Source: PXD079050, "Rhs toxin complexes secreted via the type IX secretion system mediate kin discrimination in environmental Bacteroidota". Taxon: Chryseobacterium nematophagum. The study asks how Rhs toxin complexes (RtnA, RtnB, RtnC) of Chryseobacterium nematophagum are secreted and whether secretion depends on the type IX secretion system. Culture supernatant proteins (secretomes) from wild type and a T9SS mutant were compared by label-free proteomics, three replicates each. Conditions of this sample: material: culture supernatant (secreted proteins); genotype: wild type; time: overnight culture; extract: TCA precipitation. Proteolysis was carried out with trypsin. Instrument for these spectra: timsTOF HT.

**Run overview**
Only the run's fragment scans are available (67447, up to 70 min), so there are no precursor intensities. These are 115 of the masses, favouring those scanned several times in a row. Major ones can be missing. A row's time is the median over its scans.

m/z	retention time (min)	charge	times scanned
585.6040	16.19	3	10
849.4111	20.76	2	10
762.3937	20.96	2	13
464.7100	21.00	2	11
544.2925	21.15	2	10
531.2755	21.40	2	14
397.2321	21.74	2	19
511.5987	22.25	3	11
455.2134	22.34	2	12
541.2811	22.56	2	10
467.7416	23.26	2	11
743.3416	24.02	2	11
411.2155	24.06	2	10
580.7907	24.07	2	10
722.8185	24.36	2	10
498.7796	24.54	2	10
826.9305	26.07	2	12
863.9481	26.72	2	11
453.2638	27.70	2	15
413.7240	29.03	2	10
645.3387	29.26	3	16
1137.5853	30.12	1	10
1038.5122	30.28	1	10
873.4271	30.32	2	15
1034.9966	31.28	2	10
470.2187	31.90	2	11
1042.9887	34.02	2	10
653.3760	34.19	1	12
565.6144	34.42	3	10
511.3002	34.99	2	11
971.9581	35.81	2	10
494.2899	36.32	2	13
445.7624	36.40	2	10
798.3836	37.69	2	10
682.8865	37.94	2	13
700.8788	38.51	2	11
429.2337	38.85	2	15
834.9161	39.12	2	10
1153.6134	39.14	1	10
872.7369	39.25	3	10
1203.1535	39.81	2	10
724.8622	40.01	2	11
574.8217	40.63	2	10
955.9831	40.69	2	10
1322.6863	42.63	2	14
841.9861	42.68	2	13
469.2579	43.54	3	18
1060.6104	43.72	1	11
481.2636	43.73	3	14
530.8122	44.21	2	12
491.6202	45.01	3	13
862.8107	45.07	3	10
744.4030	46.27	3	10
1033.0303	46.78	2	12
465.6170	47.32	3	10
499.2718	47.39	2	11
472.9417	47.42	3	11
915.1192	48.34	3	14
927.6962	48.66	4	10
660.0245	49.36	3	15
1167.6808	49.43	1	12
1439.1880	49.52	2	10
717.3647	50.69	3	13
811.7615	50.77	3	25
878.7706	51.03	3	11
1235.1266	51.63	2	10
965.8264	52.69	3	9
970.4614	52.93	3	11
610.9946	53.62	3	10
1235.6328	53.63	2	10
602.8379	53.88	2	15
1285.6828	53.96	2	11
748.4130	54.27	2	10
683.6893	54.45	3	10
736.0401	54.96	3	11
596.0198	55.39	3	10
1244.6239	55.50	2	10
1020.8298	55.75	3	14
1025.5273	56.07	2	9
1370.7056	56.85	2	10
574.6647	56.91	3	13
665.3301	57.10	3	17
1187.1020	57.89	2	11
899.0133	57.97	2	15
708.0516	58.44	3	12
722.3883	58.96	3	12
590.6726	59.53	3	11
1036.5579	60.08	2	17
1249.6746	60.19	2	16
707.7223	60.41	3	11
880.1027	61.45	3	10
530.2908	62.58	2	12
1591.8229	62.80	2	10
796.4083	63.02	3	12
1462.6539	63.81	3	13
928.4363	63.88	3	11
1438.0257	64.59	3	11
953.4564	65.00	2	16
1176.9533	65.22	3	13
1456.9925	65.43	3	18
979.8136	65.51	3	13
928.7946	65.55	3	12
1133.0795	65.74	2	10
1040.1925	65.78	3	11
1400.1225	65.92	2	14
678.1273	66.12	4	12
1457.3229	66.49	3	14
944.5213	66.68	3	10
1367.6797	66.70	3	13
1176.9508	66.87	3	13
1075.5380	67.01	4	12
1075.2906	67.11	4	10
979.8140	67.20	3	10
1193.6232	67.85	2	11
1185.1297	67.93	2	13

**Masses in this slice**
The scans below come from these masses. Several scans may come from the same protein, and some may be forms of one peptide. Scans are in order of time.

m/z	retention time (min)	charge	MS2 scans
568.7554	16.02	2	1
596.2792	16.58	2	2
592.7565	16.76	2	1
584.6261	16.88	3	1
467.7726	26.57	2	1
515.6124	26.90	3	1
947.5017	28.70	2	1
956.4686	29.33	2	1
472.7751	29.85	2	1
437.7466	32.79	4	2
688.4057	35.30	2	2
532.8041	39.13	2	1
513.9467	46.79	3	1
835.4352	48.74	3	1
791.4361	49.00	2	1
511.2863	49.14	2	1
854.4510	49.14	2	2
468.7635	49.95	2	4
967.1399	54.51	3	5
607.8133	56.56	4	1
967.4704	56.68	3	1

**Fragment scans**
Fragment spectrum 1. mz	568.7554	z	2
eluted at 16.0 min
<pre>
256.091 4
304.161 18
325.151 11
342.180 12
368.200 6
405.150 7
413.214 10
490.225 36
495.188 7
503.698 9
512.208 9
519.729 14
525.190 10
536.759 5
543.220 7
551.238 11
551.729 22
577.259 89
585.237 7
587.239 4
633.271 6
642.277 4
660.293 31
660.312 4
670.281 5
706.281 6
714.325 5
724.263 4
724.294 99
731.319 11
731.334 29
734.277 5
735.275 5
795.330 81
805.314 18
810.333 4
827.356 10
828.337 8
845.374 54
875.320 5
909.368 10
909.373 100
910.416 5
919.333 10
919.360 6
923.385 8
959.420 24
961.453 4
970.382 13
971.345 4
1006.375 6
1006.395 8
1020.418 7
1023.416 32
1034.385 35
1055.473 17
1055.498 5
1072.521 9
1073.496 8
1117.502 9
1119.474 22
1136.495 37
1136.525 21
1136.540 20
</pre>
Likeliest peptide: LNNAM[Oxidation]SGEER (99%)
Peak assignments: y2 304.161 | b3-NH3 325.151 | b3 342.180 | b4 413.214 | y4 490.225 | y9-NH3++ 503.698 | y9++ 512.208 | b5-NH3 543.220 | y5 577.259 | y6-CH4SO 660.293 | y6-H2O 706.281 | y6 724.294 | y7-CH4SO 731.334 | y7 795.330 | y8-CH4SO 845.374 | y8 909.373 | y9-CH4SO 959.420 | y9-NH3 1006.395 | y9 1023.416 | precursor 1136.495

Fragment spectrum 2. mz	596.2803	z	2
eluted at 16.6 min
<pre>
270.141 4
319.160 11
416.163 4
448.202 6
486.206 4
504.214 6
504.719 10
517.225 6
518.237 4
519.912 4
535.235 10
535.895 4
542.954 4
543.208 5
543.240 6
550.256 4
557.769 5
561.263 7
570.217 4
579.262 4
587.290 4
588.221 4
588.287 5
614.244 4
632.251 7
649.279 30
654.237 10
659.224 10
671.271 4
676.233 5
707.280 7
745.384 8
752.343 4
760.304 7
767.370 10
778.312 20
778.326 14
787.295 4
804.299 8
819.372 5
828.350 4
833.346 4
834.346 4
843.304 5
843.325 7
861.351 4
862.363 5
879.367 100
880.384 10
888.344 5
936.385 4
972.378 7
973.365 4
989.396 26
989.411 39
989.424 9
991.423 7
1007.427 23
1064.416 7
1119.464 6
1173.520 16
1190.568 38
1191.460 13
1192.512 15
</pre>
Likeliest peptide: AIQTENSEN[Deamidated]GK (95%)
Peak assignments: y3 319.160 | y4 448.202 | y9++ 504.214 | y5-H2O 517.225 | y5 535.235 | y6-NH3 632.251 | y6 649.279 | y7-H2O 760.304 | y7 778.326 | y8-H2O 861.351 | y8 879.367 | y9-H2O 989.411 | y9 1007.427

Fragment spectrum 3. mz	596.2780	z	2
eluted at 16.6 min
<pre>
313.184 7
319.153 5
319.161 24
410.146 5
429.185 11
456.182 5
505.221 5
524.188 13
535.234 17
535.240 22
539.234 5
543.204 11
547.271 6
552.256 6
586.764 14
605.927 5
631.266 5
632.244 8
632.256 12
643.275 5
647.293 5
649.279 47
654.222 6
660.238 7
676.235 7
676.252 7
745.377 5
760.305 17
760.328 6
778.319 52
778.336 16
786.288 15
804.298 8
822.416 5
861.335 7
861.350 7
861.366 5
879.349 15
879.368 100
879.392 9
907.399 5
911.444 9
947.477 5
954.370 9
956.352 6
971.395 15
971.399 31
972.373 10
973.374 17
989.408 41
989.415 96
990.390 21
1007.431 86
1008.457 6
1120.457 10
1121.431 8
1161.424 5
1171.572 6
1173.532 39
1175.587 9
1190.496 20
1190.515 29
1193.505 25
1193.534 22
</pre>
The same precursor as scan 2 and at about the same time. Shared peaks include that scan's y3, y5, y6, y7, y8 and y9.
Likeliest peptide: AIQTENSEN[Deamidated]GK (95%)
Peak assignments: b3 313.184 | y3 319.161 | y5 535.234 | y6-H2O 631.266 | y6-NH3 632.256 | y6 649.279 | y7-H2O 760.305 | y7 778.319 | y8-H2O 861.366 | y8 879.368 | b9-NH3 971.395 | y9-H2O 989.415 | y9-NH3 990.390 | y9 1007.431

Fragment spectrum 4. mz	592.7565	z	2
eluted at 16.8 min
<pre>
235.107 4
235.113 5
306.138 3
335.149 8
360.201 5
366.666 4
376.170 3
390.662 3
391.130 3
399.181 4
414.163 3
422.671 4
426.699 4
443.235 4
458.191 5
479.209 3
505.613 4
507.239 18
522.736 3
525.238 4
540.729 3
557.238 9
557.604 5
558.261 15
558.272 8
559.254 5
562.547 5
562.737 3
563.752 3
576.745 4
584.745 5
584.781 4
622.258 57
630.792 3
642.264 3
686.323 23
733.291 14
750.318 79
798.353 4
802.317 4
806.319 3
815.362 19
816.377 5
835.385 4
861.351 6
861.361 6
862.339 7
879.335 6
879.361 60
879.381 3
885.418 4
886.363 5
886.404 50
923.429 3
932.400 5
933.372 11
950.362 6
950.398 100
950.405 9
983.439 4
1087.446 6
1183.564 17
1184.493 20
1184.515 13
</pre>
Likeliest peptide: AYAEQDM[Oxidation]QGR (99%)
Peak assignments: b2 235.107 | y3 360.201 | internal QDM[Oxidation] 391.130 | y4-CH4SO 443.235 | y4 507.239 | y9-CH4SO++ 525.238 | y9++ 557.238 | y5-CH4SO 558.261 | y5 622.258 | y6-CH4SO 686.323 | y6-NH3 733.291 | y6 750.318 | y7-CH4SO 815.362 | y7-H2O 861.351 | y7-NH3 862.339 | y7 879.361 | y8-CH4SO 886.404 | y8-H2O 932.400 | y8-NH3 933.372 | y8 950.398 | precursor 1184.493

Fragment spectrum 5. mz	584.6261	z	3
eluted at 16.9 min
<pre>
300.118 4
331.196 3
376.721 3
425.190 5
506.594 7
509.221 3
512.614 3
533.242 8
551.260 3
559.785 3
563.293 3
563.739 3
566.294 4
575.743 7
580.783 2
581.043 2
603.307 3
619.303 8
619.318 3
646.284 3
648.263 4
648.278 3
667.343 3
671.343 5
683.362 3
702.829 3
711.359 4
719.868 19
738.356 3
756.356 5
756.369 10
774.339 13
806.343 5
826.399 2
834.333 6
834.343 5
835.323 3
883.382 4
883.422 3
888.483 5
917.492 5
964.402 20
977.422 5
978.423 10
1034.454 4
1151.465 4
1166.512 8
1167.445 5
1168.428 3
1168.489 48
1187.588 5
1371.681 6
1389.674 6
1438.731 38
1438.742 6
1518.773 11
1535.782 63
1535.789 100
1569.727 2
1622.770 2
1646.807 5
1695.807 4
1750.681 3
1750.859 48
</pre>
Likeliest peptide: SEPPKENTIHNSSPSK (90%)
Peak assignments: y3 331.196 | internal PPKEN 566.294 | y6 619.303 | internal PPKENT 667.343 | y12++ 671.343 | b13-NH3++ 702.829 | y13-NH3++ 711.359 | y13++ 719.868 | y7-H2O 738.356 | y7 756.369 | b8 883.422 | y13 1438.731 | y14-NH3 1518.773 | y14 1535.782 | y15-H2O 1646.807

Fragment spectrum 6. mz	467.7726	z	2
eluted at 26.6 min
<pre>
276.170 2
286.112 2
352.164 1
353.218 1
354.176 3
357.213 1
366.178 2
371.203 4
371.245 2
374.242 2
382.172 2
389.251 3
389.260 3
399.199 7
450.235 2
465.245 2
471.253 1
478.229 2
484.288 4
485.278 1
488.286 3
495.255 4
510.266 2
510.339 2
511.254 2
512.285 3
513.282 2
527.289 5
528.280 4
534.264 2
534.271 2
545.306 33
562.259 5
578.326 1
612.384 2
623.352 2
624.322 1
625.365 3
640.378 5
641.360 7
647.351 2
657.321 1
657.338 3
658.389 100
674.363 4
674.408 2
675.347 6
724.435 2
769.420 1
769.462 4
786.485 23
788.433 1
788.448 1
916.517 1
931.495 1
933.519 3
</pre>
Likeliest peptide: unknown

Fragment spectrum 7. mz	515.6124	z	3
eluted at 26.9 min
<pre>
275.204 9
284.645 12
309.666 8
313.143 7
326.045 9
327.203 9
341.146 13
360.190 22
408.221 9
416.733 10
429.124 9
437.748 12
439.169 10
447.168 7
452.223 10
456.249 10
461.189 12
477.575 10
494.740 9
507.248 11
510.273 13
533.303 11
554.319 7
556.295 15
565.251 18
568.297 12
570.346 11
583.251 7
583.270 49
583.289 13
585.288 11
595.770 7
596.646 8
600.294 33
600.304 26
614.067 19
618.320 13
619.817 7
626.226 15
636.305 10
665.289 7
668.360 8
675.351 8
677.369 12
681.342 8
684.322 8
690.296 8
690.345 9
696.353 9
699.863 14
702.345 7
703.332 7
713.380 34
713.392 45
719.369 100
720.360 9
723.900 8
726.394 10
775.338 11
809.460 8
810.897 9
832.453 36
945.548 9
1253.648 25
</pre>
Likeliest peptide: KEDLNLLTDNNKK (99%)
Peak assignments: y2 275.204 | y5++ 309.666 | y6++ 360.190 | y7-NH3++ 408.221 | y7++ 416.733 | internal DLNL 456.249 | b5-NH3 583.270 | b5 600.304 | y5 618.320 | b6-NH3 696.353 | b12++ 699.863 | y6-NH3 702.345 | b6 713.380 | y6 719.369 | y7 832.453 | y8 945.548

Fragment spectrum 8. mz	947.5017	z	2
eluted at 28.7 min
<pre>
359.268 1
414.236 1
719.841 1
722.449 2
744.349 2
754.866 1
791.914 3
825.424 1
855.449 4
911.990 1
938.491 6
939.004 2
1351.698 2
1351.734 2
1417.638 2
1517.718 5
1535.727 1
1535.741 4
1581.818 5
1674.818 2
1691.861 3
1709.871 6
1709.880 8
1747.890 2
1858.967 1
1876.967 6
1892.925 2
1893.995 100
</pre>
Compared with scan 2, this peptide measures about 702.44 Da heavier. Shifted by that mass, divided by the ion's charge: scan 2's y6 to 1351.734 (y12 here), y8 to 1581.818 (y14 here), y9 to 1709.871 (y15 here), y9++ to 855.449 (y15++ here).
Likeliest peptide: AIQTENSENGKYTVIVK (99%)
Peak assignments: y3 359.268 | b4 414.236 | y6 722.449 | b7 744.349 | y15++ 855.449 | y16++ 911.990 | precursor-H2O++ 938.491 | precursor-NH3++ 939.004 | y12 1351.734 | b14-H2O 1517.718 | b14 1535.727 | y14 1581.818 | y15-H2O 1691.861 | y15 1709.871 | b16 1747.890 | precursor 1893.995

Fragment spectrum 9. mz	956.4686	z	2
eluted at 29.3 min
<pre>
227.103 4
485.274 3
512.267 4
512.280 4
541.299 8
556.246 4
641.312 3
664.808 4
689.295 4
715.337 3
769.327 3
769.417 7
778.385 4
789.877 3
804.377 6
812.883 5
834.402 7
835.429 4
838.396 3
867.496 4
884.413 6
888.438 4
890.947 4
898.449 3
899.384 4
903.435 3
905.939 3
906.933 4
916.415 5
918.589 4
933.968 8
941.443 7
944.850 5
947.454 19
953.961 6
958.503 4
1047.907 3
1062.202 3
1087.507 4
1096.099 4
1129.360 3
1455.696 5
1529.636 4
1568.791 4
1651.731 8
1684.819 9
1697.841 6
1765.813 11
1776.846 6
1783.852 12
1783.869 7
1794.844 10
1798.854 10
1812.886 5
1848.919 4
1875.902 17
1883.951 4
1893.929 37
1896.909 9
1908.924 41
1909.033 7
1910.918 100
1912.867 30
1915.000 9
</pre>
Likeliest peptide: none found

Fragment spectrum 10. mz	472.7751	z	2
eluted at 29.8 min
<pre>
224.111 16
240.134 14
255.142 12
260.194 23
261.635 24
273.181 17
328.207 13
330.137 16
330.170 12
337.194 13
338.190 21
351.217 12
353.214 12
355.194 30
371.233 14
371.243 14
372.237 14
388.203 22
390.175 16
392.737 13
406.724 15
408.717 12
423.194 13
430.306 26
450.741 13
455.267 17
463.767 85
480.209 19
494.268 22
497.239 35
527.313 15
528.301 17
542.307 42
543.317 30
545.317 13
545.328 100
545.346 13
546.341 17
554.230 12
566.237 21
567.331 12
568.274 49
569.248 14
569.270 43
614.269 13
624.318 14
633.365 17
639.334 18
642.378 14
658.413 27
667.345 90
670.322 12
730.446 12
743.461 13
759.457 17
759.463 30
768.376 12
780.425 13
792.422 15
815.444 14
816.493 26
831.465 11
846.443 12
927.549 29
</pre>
Likeliest peptide: QGTIDAVIK (99%)
Peak assignments: y2 260.194 | y7-H2O++ 371.233 | y4 430.306 | precursor-H2O++ 463.767 | b5-H2O 497.239 | y5-H2O 527.313 | y5-NH3 528.301 | y5 545.328 | b6-H2O 568.274 | b6-NH3 569.248 | y6 658.413 | b7-H2O 667.345 | y7 759.463 | b8-H2O 780.425 | y8 816.493

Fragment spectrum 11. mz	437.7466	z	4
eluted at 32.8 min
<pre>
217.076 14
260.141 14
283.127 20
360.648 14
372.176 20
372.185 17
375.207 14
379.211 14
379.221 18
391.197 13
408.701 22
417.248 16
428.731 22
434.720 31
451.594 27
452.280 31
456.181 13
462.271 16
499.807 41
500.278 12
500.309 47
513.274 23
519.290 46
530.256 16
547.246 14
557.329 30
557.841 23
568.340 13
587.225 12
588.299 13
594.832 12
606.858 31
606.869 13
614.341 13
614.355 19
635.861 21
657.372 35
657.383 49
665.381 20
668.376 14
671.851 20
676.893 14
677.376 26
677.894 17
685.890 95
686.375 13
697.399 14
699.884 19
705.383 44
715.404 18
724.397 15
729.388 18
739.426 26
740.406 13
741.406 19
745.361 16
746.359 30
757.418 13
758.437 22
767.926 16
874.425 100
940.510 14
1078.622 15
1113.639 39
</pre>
Likeliest peptide: LTYGTVDKLPIRTDR (99%)
Peak assignments: y6++ 379.221 | y3 391.197 | y8++ 499.807 | y8++ isotope 500.309 | y9++ 557.329 | y10++ 606.858 | y11++ 657.383 | y12-H2O++ 676.893 | y12-NH3++ 677.376 | y12++ 685.890 | y6-H2O 739.426 | y6-NH3 740.406 | y6 757.418 | y9 1113.639

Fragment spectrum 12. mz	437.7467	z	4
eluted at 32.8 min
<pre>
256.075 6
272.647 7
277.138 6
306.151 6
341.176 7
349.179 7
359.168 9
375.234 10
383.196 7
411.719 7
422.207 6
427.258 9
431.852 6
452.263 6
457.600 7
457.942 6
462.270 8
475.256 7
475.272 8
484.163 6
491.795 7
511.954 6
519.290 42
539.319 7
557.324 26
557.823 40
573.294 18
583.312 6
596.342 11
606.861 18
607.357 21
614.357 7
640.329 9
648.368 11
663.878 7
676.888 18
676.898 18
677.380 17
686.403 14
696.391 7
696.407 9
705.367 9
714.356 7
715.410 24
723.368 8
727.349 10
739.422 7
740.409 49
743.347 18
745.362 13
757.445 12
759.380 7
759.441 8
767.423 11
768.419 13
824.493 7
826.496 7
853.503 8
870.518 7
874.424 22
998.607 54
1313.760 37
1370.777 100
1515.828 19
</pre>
Likeliest peptide: LTYGTVDKLPIRTDR (99%)
Peak assignments: y12+++ 457.600 | y13+++ 511.954 | y9++ 557.324 | y10++ 606.861 | y10++ isotope 607.357 | y11-H2O++ 648.368 | y12-H2O++ 676.888 | y12-NH3++ 677.380 | y6-H2O 739.422 | y6-NH3 740.409 | y6 757.445 | y13++ 767.423 | y7-NH3 853.503 | y7 870.518 | y8 998.607 | y11 1313.760 | y12 1370.777 | y13-H2O 1515.828

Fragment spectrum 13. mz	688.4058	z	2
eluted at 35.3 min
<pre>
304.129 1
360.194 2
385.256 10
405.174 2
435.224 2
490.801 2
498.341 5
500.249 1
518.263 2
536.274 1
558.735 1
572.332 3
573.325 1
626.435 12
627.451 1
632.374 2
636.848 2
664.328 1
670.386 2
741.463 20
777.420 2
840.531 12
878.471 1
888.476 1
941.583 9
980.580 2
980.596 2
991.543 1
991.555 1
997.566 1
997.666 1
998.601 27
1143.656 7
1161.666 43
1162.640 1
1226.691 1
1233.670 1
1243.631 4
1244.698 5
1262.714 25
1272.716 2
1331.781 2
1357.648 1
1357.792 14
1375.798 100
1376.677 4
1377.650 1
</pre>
Compared with scan 12, this peptide measures about 372.16 Da lighter. Moved by the same mass: that scan's y8 to 626.435 (y5 here), y11 to 941.583 (y8 here), y12 to 998.601 (y9 here).
Likeliest peptide: LTYGTVDKLPIR (99%)
Peak assignments: b3-H2O 360.194 | y3 385.256 | b4 435.224 | y9-H2O++ 490.801 | y4 498.341 | b5-H2O 518.263 | b5 536.274 | y10-H2O++ 572.332 | y5 626.435 | y6 741.463 | y7 840.531 | b8 878.471 | y8 941.583 | y9-H2O 980.596 | b9 991.543 | y9 998.601 | y10-H2O 1143.656 | y10 1161.666 | y11-H2O 1244.698 | y11 1262.714 | precursor 1375.798

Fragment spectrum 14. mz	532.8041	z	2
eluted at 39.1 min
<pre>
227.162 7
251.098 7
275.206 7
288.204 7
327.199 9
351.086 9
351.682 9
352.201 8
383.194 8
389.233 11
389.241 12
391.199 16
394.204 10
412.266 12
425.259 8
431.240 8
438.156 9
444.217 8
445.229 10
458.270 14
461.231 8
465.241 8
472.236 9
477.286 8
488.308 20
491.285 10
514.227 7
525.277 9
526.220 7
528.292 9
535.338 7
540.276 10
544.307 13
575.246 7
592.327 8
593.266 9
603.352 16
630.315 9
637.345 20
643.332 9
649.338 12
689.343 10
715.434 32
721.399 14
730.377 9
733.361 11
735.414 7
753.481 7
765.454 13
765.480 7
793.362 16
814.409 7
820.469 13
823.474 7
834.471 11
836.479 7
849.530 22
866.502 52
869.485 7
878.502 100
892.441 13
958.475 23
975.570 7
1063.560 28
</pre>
Likeliest peptide: SVYNLVLEK (75%)
Peak assignments: y3 389.241 | internal YNL 391.199 | y7-NH3++ 431.240 | y4 488.308 | y6 715.434 | y7 878.502

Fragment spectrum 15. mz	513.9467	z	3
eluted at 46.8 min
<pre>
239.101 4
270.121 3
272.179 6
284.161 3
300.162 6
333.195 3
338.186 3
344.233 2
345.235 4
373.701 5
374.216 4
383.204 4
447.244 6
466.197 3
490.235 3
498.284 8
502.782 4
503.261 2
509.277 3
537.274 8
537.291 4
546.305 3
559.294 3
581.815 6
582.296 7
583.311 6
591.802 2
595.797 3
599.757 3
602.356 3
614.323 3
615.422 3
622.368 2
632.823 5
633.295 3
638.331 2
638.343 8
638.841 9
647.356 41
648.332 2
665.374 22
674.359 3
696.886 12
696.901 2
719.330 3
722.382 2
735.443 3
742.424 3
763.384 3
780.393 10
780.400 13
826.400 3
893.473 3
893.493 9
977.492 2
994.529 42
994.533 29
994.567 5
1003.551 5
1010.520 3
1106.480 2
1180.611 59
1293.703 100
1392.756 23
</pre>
Likeliest peptide: FVLWTIDKYAGAR (99%)
Peak assignments: y6++ 333.195 | y4 374.216 | y8++ 447.244 | y5 537.274 | b4 546.305 | y10-H2O++ 581.815 | y10-NH3++ 582.296 | y11-H2O++ 638.343 | b11-H2O++ 638.841 | b5 647.356 | y6 665.374 | b12-H2O++ 674.359 | y12++ 696.886 | b6-H2O 742.424 | y7-NH3 763.384 | y7 780.400 | y8 893.493 | y9-NH3 977.492 | y9 994.533 | b8 1003.551 | y10 1180.611 | y11 1293.703 | y12 1392.756

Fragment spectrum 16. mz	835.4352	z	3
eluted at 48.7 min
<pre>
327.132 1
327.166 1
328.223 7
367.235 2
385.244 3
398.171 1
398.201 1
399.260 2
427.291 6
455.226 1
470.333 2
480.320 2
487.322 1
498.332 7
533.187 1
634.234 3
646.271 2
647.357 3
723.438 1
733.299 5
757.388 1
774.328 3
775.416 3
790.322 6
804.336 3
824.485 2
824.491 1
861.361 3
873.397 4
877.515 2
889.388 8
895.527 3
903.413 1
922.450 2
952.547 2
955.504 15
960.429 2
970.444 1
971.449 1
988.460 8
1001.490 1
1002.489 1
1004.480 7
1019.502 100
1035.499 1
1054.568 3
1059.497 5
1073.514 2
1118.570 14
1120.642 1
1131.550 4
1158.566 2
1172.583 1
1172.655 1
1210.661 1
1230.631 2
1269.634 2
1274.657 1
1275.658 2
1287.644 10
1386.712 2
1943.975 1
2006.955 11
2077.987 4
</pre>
Likeliest peptide: QISQHAHSEIVGMLPEANWISR isolated at M+1 (40%)
Peak assignments: b14-H2O++ 757.388 | b10 1131.550 | b11 1230.631 | b12-H2O 1269.634 | b12 1287.644

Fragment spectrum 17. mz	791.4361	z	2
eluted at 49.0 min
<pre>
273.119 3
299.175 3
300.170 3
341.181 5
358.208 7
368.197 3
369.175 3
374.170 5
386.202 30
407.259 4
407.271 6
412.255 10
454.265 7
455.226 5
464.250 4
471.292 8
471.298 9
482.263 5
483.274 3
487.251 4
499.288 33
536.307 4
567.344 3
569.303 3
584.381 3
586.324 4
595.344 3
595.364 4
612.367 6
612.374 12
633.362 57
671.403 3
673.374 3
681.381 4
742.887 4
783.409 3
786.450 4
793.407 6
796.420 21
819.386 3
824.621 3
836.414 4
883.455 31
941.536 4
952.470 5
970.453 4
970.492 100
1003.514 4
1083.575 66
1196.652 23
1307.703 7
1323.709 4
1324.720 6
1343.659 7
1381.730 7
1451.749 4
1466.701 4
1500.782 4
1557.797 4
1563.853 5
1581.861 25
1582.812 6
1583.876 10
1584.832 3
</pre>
Likeliest peptide: ISGQLLSSYPEFIK (99%)
Peak assignments: internal SGQ 273.119 | a4 358.208 | b4-H2O 368.197 | b4-NH3 369.175 | internal PEF 374.170 | b4 386.202 | y3 407.259 | internal GQLL 412.255 | a5 471.292 | b5-NH3 482.263 | b5 499.288 | y4 536.307 | b6-NH3 595.344 | b6 612.374 | y5 633.362 | b7-H2O 681.381 | b8 786.450 | y6 796.420 | y7 883.455 | y8-H2O 952.470 | y8 970.492 | y9 1083.575 | y10 1196.652 | y11-NH3 1307.703 | y11 1324.720 | y12 1381.730 | y13-NH3 1451.749 | precursor 1581.861

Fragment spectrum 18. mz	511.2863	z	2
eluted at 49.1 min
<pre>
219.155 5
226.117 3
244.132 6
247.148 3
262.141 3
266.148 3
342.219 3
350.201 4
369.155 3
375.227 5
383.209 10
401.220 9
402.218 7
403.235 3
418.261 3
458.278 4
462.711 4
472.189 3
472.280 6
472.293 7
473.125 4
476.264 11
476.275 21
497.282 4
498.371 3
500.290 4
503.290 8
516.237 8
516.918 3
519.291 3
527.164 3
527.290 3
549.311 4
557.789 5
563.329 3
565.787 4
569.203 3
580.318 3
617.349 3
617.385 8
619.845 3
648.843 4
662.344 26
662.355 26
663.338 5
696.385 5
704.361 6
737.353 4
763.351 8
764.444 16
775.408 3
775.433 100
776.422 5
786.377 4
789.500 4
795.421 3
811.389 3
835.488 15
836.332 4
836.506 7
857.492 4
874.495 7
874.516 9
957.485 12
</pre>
Relative to scan 15, the neutral mass is about 518.26 Da lighter. Moved by the same mass: scan 15's y7 to 262.141 (y2 here), y8 to 375.227 (y3 here), y9 to 476.275 (y4 here), y10 to 662.355 (y5 here), y11 to 775.433 (y6 here).
Likeliest peptide: FVLWTIDK (99%)
Peak assignments: a2 219.155 | y2-H2O 244.132 | b2 247.148 | y2 262.141 | b3-H2O 342.219 | y3 375.227 | internal LWT-H2O 383.209 | internal LWT 401.220 | y4 476.275 | internal VLWT 500.290 | y5 662.355 | y6 775.433 | y7-NH3 857.492 | y7 874.516

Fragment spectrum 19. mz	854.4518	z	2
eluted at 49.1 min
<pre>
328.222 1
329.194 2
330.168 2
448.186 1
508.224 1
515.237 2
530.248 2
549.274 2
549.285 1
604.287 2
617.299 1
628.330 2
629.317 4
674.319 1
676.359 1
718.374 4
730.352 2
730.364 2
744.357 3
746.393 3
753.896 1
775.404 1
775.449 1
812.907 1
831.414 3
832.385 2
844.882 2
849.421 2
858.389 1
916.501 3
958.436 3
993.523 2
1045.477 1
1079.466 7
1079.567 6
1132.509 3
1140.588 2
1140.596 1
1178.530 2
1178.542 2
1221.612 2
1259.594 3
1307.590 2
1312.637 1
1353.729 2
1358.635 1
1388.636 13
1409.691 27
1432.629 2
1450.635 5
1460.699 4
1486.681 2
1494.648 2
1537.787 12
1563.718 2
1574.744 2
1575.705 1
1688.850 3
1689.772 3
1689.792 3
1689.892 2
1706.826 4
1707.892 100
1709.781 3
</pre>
Likeliest peptide: GIKPGDFSMILGYPGR (99%)
Peak assignments: y3 329.194 | y5 549.274 | b14-NH3++ 730.364 | y7 775.449 | y9 993.523 | y10 1140.588 | y12 1312.637 | y13 1409.691 | y14 1537.787 | precursor 1707.892
Probably co-isolated: GSLGGGFSSGGFSGGSFSR [z=2] - y10 958.436 | y11 1045.477 | y12 1132.509 | y16 1450.635 | y17 1563.718

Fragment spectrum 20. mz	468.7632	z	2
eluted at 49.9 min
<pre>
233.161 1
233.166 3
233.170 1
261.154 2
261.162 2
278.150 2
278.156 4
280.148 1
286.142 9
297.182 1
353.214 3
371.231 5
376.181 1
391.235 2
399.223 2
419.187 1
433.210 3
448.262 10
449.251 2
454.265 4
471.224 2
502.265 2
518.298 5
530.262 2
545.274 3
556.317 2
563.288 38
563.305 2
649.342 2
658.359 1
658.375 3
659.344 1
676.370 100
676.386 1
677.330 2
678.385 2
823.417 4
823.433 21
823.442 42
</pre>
Likeliest peptide: LFLDGLMK (99%)
Peak assignments: a2 233.166 | b2 261.162 | y2 278.156 | internal LDG 286.142 | y3 391.235 | internal LDGL 399.223 | internal FLDG 433.210 | y4 448.262 | y5-H2O 545.274 | y5 563.288 | y6-H2O 658.359 | y6-NH3 659.344 | y6 676.370 | y7 823.442

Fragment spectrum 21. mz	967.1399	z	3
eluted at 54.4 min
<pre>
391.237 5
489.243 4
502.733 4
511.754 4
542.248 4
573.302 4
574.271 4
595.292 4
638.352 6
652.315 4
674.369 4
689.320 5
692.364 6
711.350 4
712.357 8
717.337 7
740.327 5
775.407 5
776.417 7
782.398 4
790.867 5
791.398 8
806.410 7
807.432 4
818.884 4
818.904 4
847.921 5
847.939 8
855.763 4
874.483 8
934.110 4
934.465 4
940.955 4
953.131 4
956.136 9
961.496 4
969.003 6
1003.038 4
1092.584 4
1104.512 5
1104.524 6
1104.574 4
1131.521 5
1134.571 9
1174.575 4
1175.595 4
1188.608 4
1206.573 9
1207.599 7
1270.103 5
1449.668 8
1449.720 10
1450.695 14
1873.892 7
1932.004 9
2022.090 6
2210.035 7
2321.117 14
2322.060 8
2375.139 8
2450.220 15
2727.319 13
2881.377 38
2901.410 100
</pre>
Likeliest peptide: TAYDKINTNLEGEMLNSMVHLYQSK (99%)
Peak assignments: b9-NH3++ 502.733 | y10-NH3++ 595.292 | y5 638.352 | b12-NH3++ 652.315 | b6 692.364 | y12-NH3++ 717.337 | y6 775.407 | b14++ 790.867 | b7 806.410 | y14++ 818.904 | y7 874.483 | y19++ 1104.524 | b20++ 1131.521 | b10 1134.571 | y10 1206.573 | b13 1449.668 | y12 1450.695 | y20 2321.117 | b21 2375.139 | y23 2727.319

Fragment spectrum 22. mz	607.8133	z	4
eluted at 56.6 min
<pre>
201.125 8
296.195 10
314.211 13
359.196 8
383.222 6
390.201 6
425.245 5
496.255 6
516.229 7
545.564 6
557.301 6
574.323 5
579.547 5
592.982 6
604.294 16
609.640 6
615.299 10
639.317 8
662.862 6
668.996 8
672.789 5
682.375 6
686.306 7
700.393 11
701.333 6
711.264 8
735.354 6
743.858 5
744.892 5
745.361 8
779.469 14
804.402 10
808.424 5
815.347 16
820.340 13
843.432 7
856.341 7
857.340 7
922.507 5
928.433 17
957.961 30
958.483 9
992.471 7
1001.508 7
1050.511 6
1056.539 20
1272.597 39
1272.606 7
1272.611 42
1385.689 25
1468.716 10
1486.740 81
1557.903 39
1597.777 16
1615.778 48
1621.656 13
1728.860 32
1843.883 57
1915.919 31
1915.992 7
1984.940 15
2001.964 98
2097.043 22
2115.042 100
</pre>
Likeliest peptide: ISILSADLETISEKLENHEMR (99%)
Peak assignments: b2 201.125 | b3-H2O 296.195 | b3 314.211 | y12+++ 496.255 | y20++++ 579.547 | y15+++ 615.299 | b7-H2O 682.375 | y5 686.306 | b7 700.393 | y12-NH3++ 735.354 | y12++ 743.858 | y6 815.347 | y7 928.433 | y16++ 957.961 | y17-H2O++ 992.471 | y8 1056.539 | y10 1272.597 | y11 1385.689 | y12-H2O 1468.716 | y12 1486.740 | y13-H2O 1597.777 | y13 1615.778 | y14 1728.860 | y15 1843.883 | y17-NH3 1984.940 | y17 2001.964 | y18-H2O 2097.043 | y18 2115.042

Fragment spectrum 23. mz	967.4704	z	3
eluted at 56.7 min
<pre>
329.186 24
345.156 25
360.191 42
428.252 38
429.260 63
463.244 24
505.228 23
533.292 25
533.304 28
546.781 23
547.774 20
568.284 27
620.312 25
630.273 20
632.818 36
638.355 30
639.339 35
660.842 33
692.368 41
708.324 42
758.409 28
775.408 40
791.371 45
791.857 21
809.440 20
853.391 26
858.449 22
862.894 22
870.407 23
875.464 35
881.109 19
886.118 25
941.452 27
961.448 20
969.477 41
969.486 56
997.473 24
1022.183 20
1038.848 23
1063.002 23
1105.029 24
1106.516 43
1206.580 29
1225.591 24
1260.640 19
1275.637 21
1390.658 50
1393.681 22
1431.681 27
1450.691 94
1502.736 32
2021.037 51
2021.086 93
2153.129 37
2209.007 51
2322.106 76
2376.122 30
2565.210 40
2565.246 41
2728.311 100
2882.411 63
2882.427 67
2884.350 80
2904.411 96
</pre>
Against scan 21, the neutral mass is about 0.99 Da heavier. The peaks in common include that scan's b6, y5, y6 and y10. Shifted by that mass, divided by the ion's charge: scan 21's b13 to 1450.691, b14++ to 791.371, b21 to 2376.122, y19++ to 1105.029, y20 to 2322.106.
Likeliest peptide: TAYDKINTN[Deamidated]LEGEMLNSMVHLYQSK (70%) or TAYDKIN[Deamidated]TNLEGEMLNSMVHLYQSK (15%)
Peak assignments for the first candidate: internal INT 329.186 | y9++ 546.781 | b10++ 568.284 | b11++ 632.818 | y5 638.355 | b6 692.368 | y6 775.408 | b14++ 791.371 | precursor-H2O+++ 961.448 | y17++ 997.473 | y19++ 1105.029 | y10 1206.580 | y21++ 1225.591 | b13 1450.691 | y19 2209.007 | y20 2322.106 | b21 2376.122 | y22 2565.246 | y23 2728.311

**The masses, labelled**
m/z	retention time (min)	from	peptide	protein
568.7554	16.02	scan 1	LNNAM[Oxidation]SGEER	Dipeptidyl-peptidase (A0A3M7LFP6)
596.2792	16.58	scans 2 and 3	AIQTENSEN[Deamidated]GK	Dipeptidyl-peptidase (A0A3M7LFP6)
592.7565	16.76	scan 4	AYAEQDM[Oxidation]QGR	Dipeptidyl-peptidase (A0A3M7LFP6)
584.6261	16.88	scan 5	SEPPKENTIHNSSPSK	ABC transporter ATP-binding protein (A0A3M7L7G2)
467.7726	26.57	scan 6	unknown	-
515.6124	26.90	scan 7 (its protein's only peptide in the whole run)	KEDLNLLTDNNKK	Lipoprotein (A0A3M7LBT5) (rests on one peptide)
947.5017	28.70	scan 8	AIQTENSENGKYTVIVK	Dipeptidyl-peptidase (A0A3M7LFP6)
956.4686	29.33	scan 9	unknown	-
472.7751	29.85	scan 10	QGTIDAVIK	Dipeptidyl-peptidase (A0A3M7LFP6)
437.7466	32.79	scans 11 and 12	LTYGTVDKLPIRTDR	Dipeptidyl-peptidase (A0A3M7LFP6)
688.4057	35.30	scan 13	LTYGTVDKLPIR	Dipeptidyl-peptidase (A0A3M7LFP6)
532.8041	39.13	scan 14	SVYNLVLEK (uncertain)	aspA, if the peptide is right
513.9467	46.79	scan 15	FVLWTIDKYAGAR	Dipeptidyl-peptidase (A0A3M7LFP6)
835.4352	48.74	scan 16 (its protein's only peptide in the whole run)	QISQHAHSEIVGMLPEANWISR isolated at M+1 (only a guess)	1,2-phenylacetyl-CoA epoxidase subunit A (A0A3M7LD54), if the peptide is right (rests on one peptide)
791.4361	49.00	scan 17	ISGQLLSSYPEFIK	aspA
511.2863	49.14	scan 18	FVLWTIDK	Dipeptidyl-peptidase (A0A3M7LFP6)
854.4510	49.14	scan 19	GIKPGDFSMILGYPGR	Dipeptidyl-peptidase (A0A3M7LFP6)
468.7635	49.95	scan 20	LFLDGLMK	Dipeptidyl-peptidase (A0A3M7LFP6)
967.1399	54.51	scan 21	TAYDKINTNLEGEMLNSMVHLYQSK	Dipeptidyl-peptidase (A0A3M7LFP6)
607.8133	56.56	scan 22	ISILSADLETISEKLENHEMR	ABC transporter ATP-binding protein (A0A3M7L7G2)
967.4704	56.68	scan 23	TAYDKINTN[Deamidated]LEGEMLNSMVHLYQSK (site uncertain)	Dipeptidyl-peptidase (A0A3M7LFP6)

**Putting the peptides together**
- Scans 1, 2, 3, 4, 8, 10, 11, 12, 13, 15, 18, 19, 20, 21 and 23: 12 peptides of Dipeptidyl-peptidase (D1632_02590, A0A3M7LFP6). These scans cover residues 138-147, 157-173, 256-271, 332-340, 410-419, 432-456, 537-544, 561-575 and 685-697 of its 733 residues.
- Scans 5 and 22: 2 peptides of ABC transporter ATP-binding protein (D1632_16705, A0A3M7L7G2). These scans cover residues 542-557 and 599-619 of its 630 residues.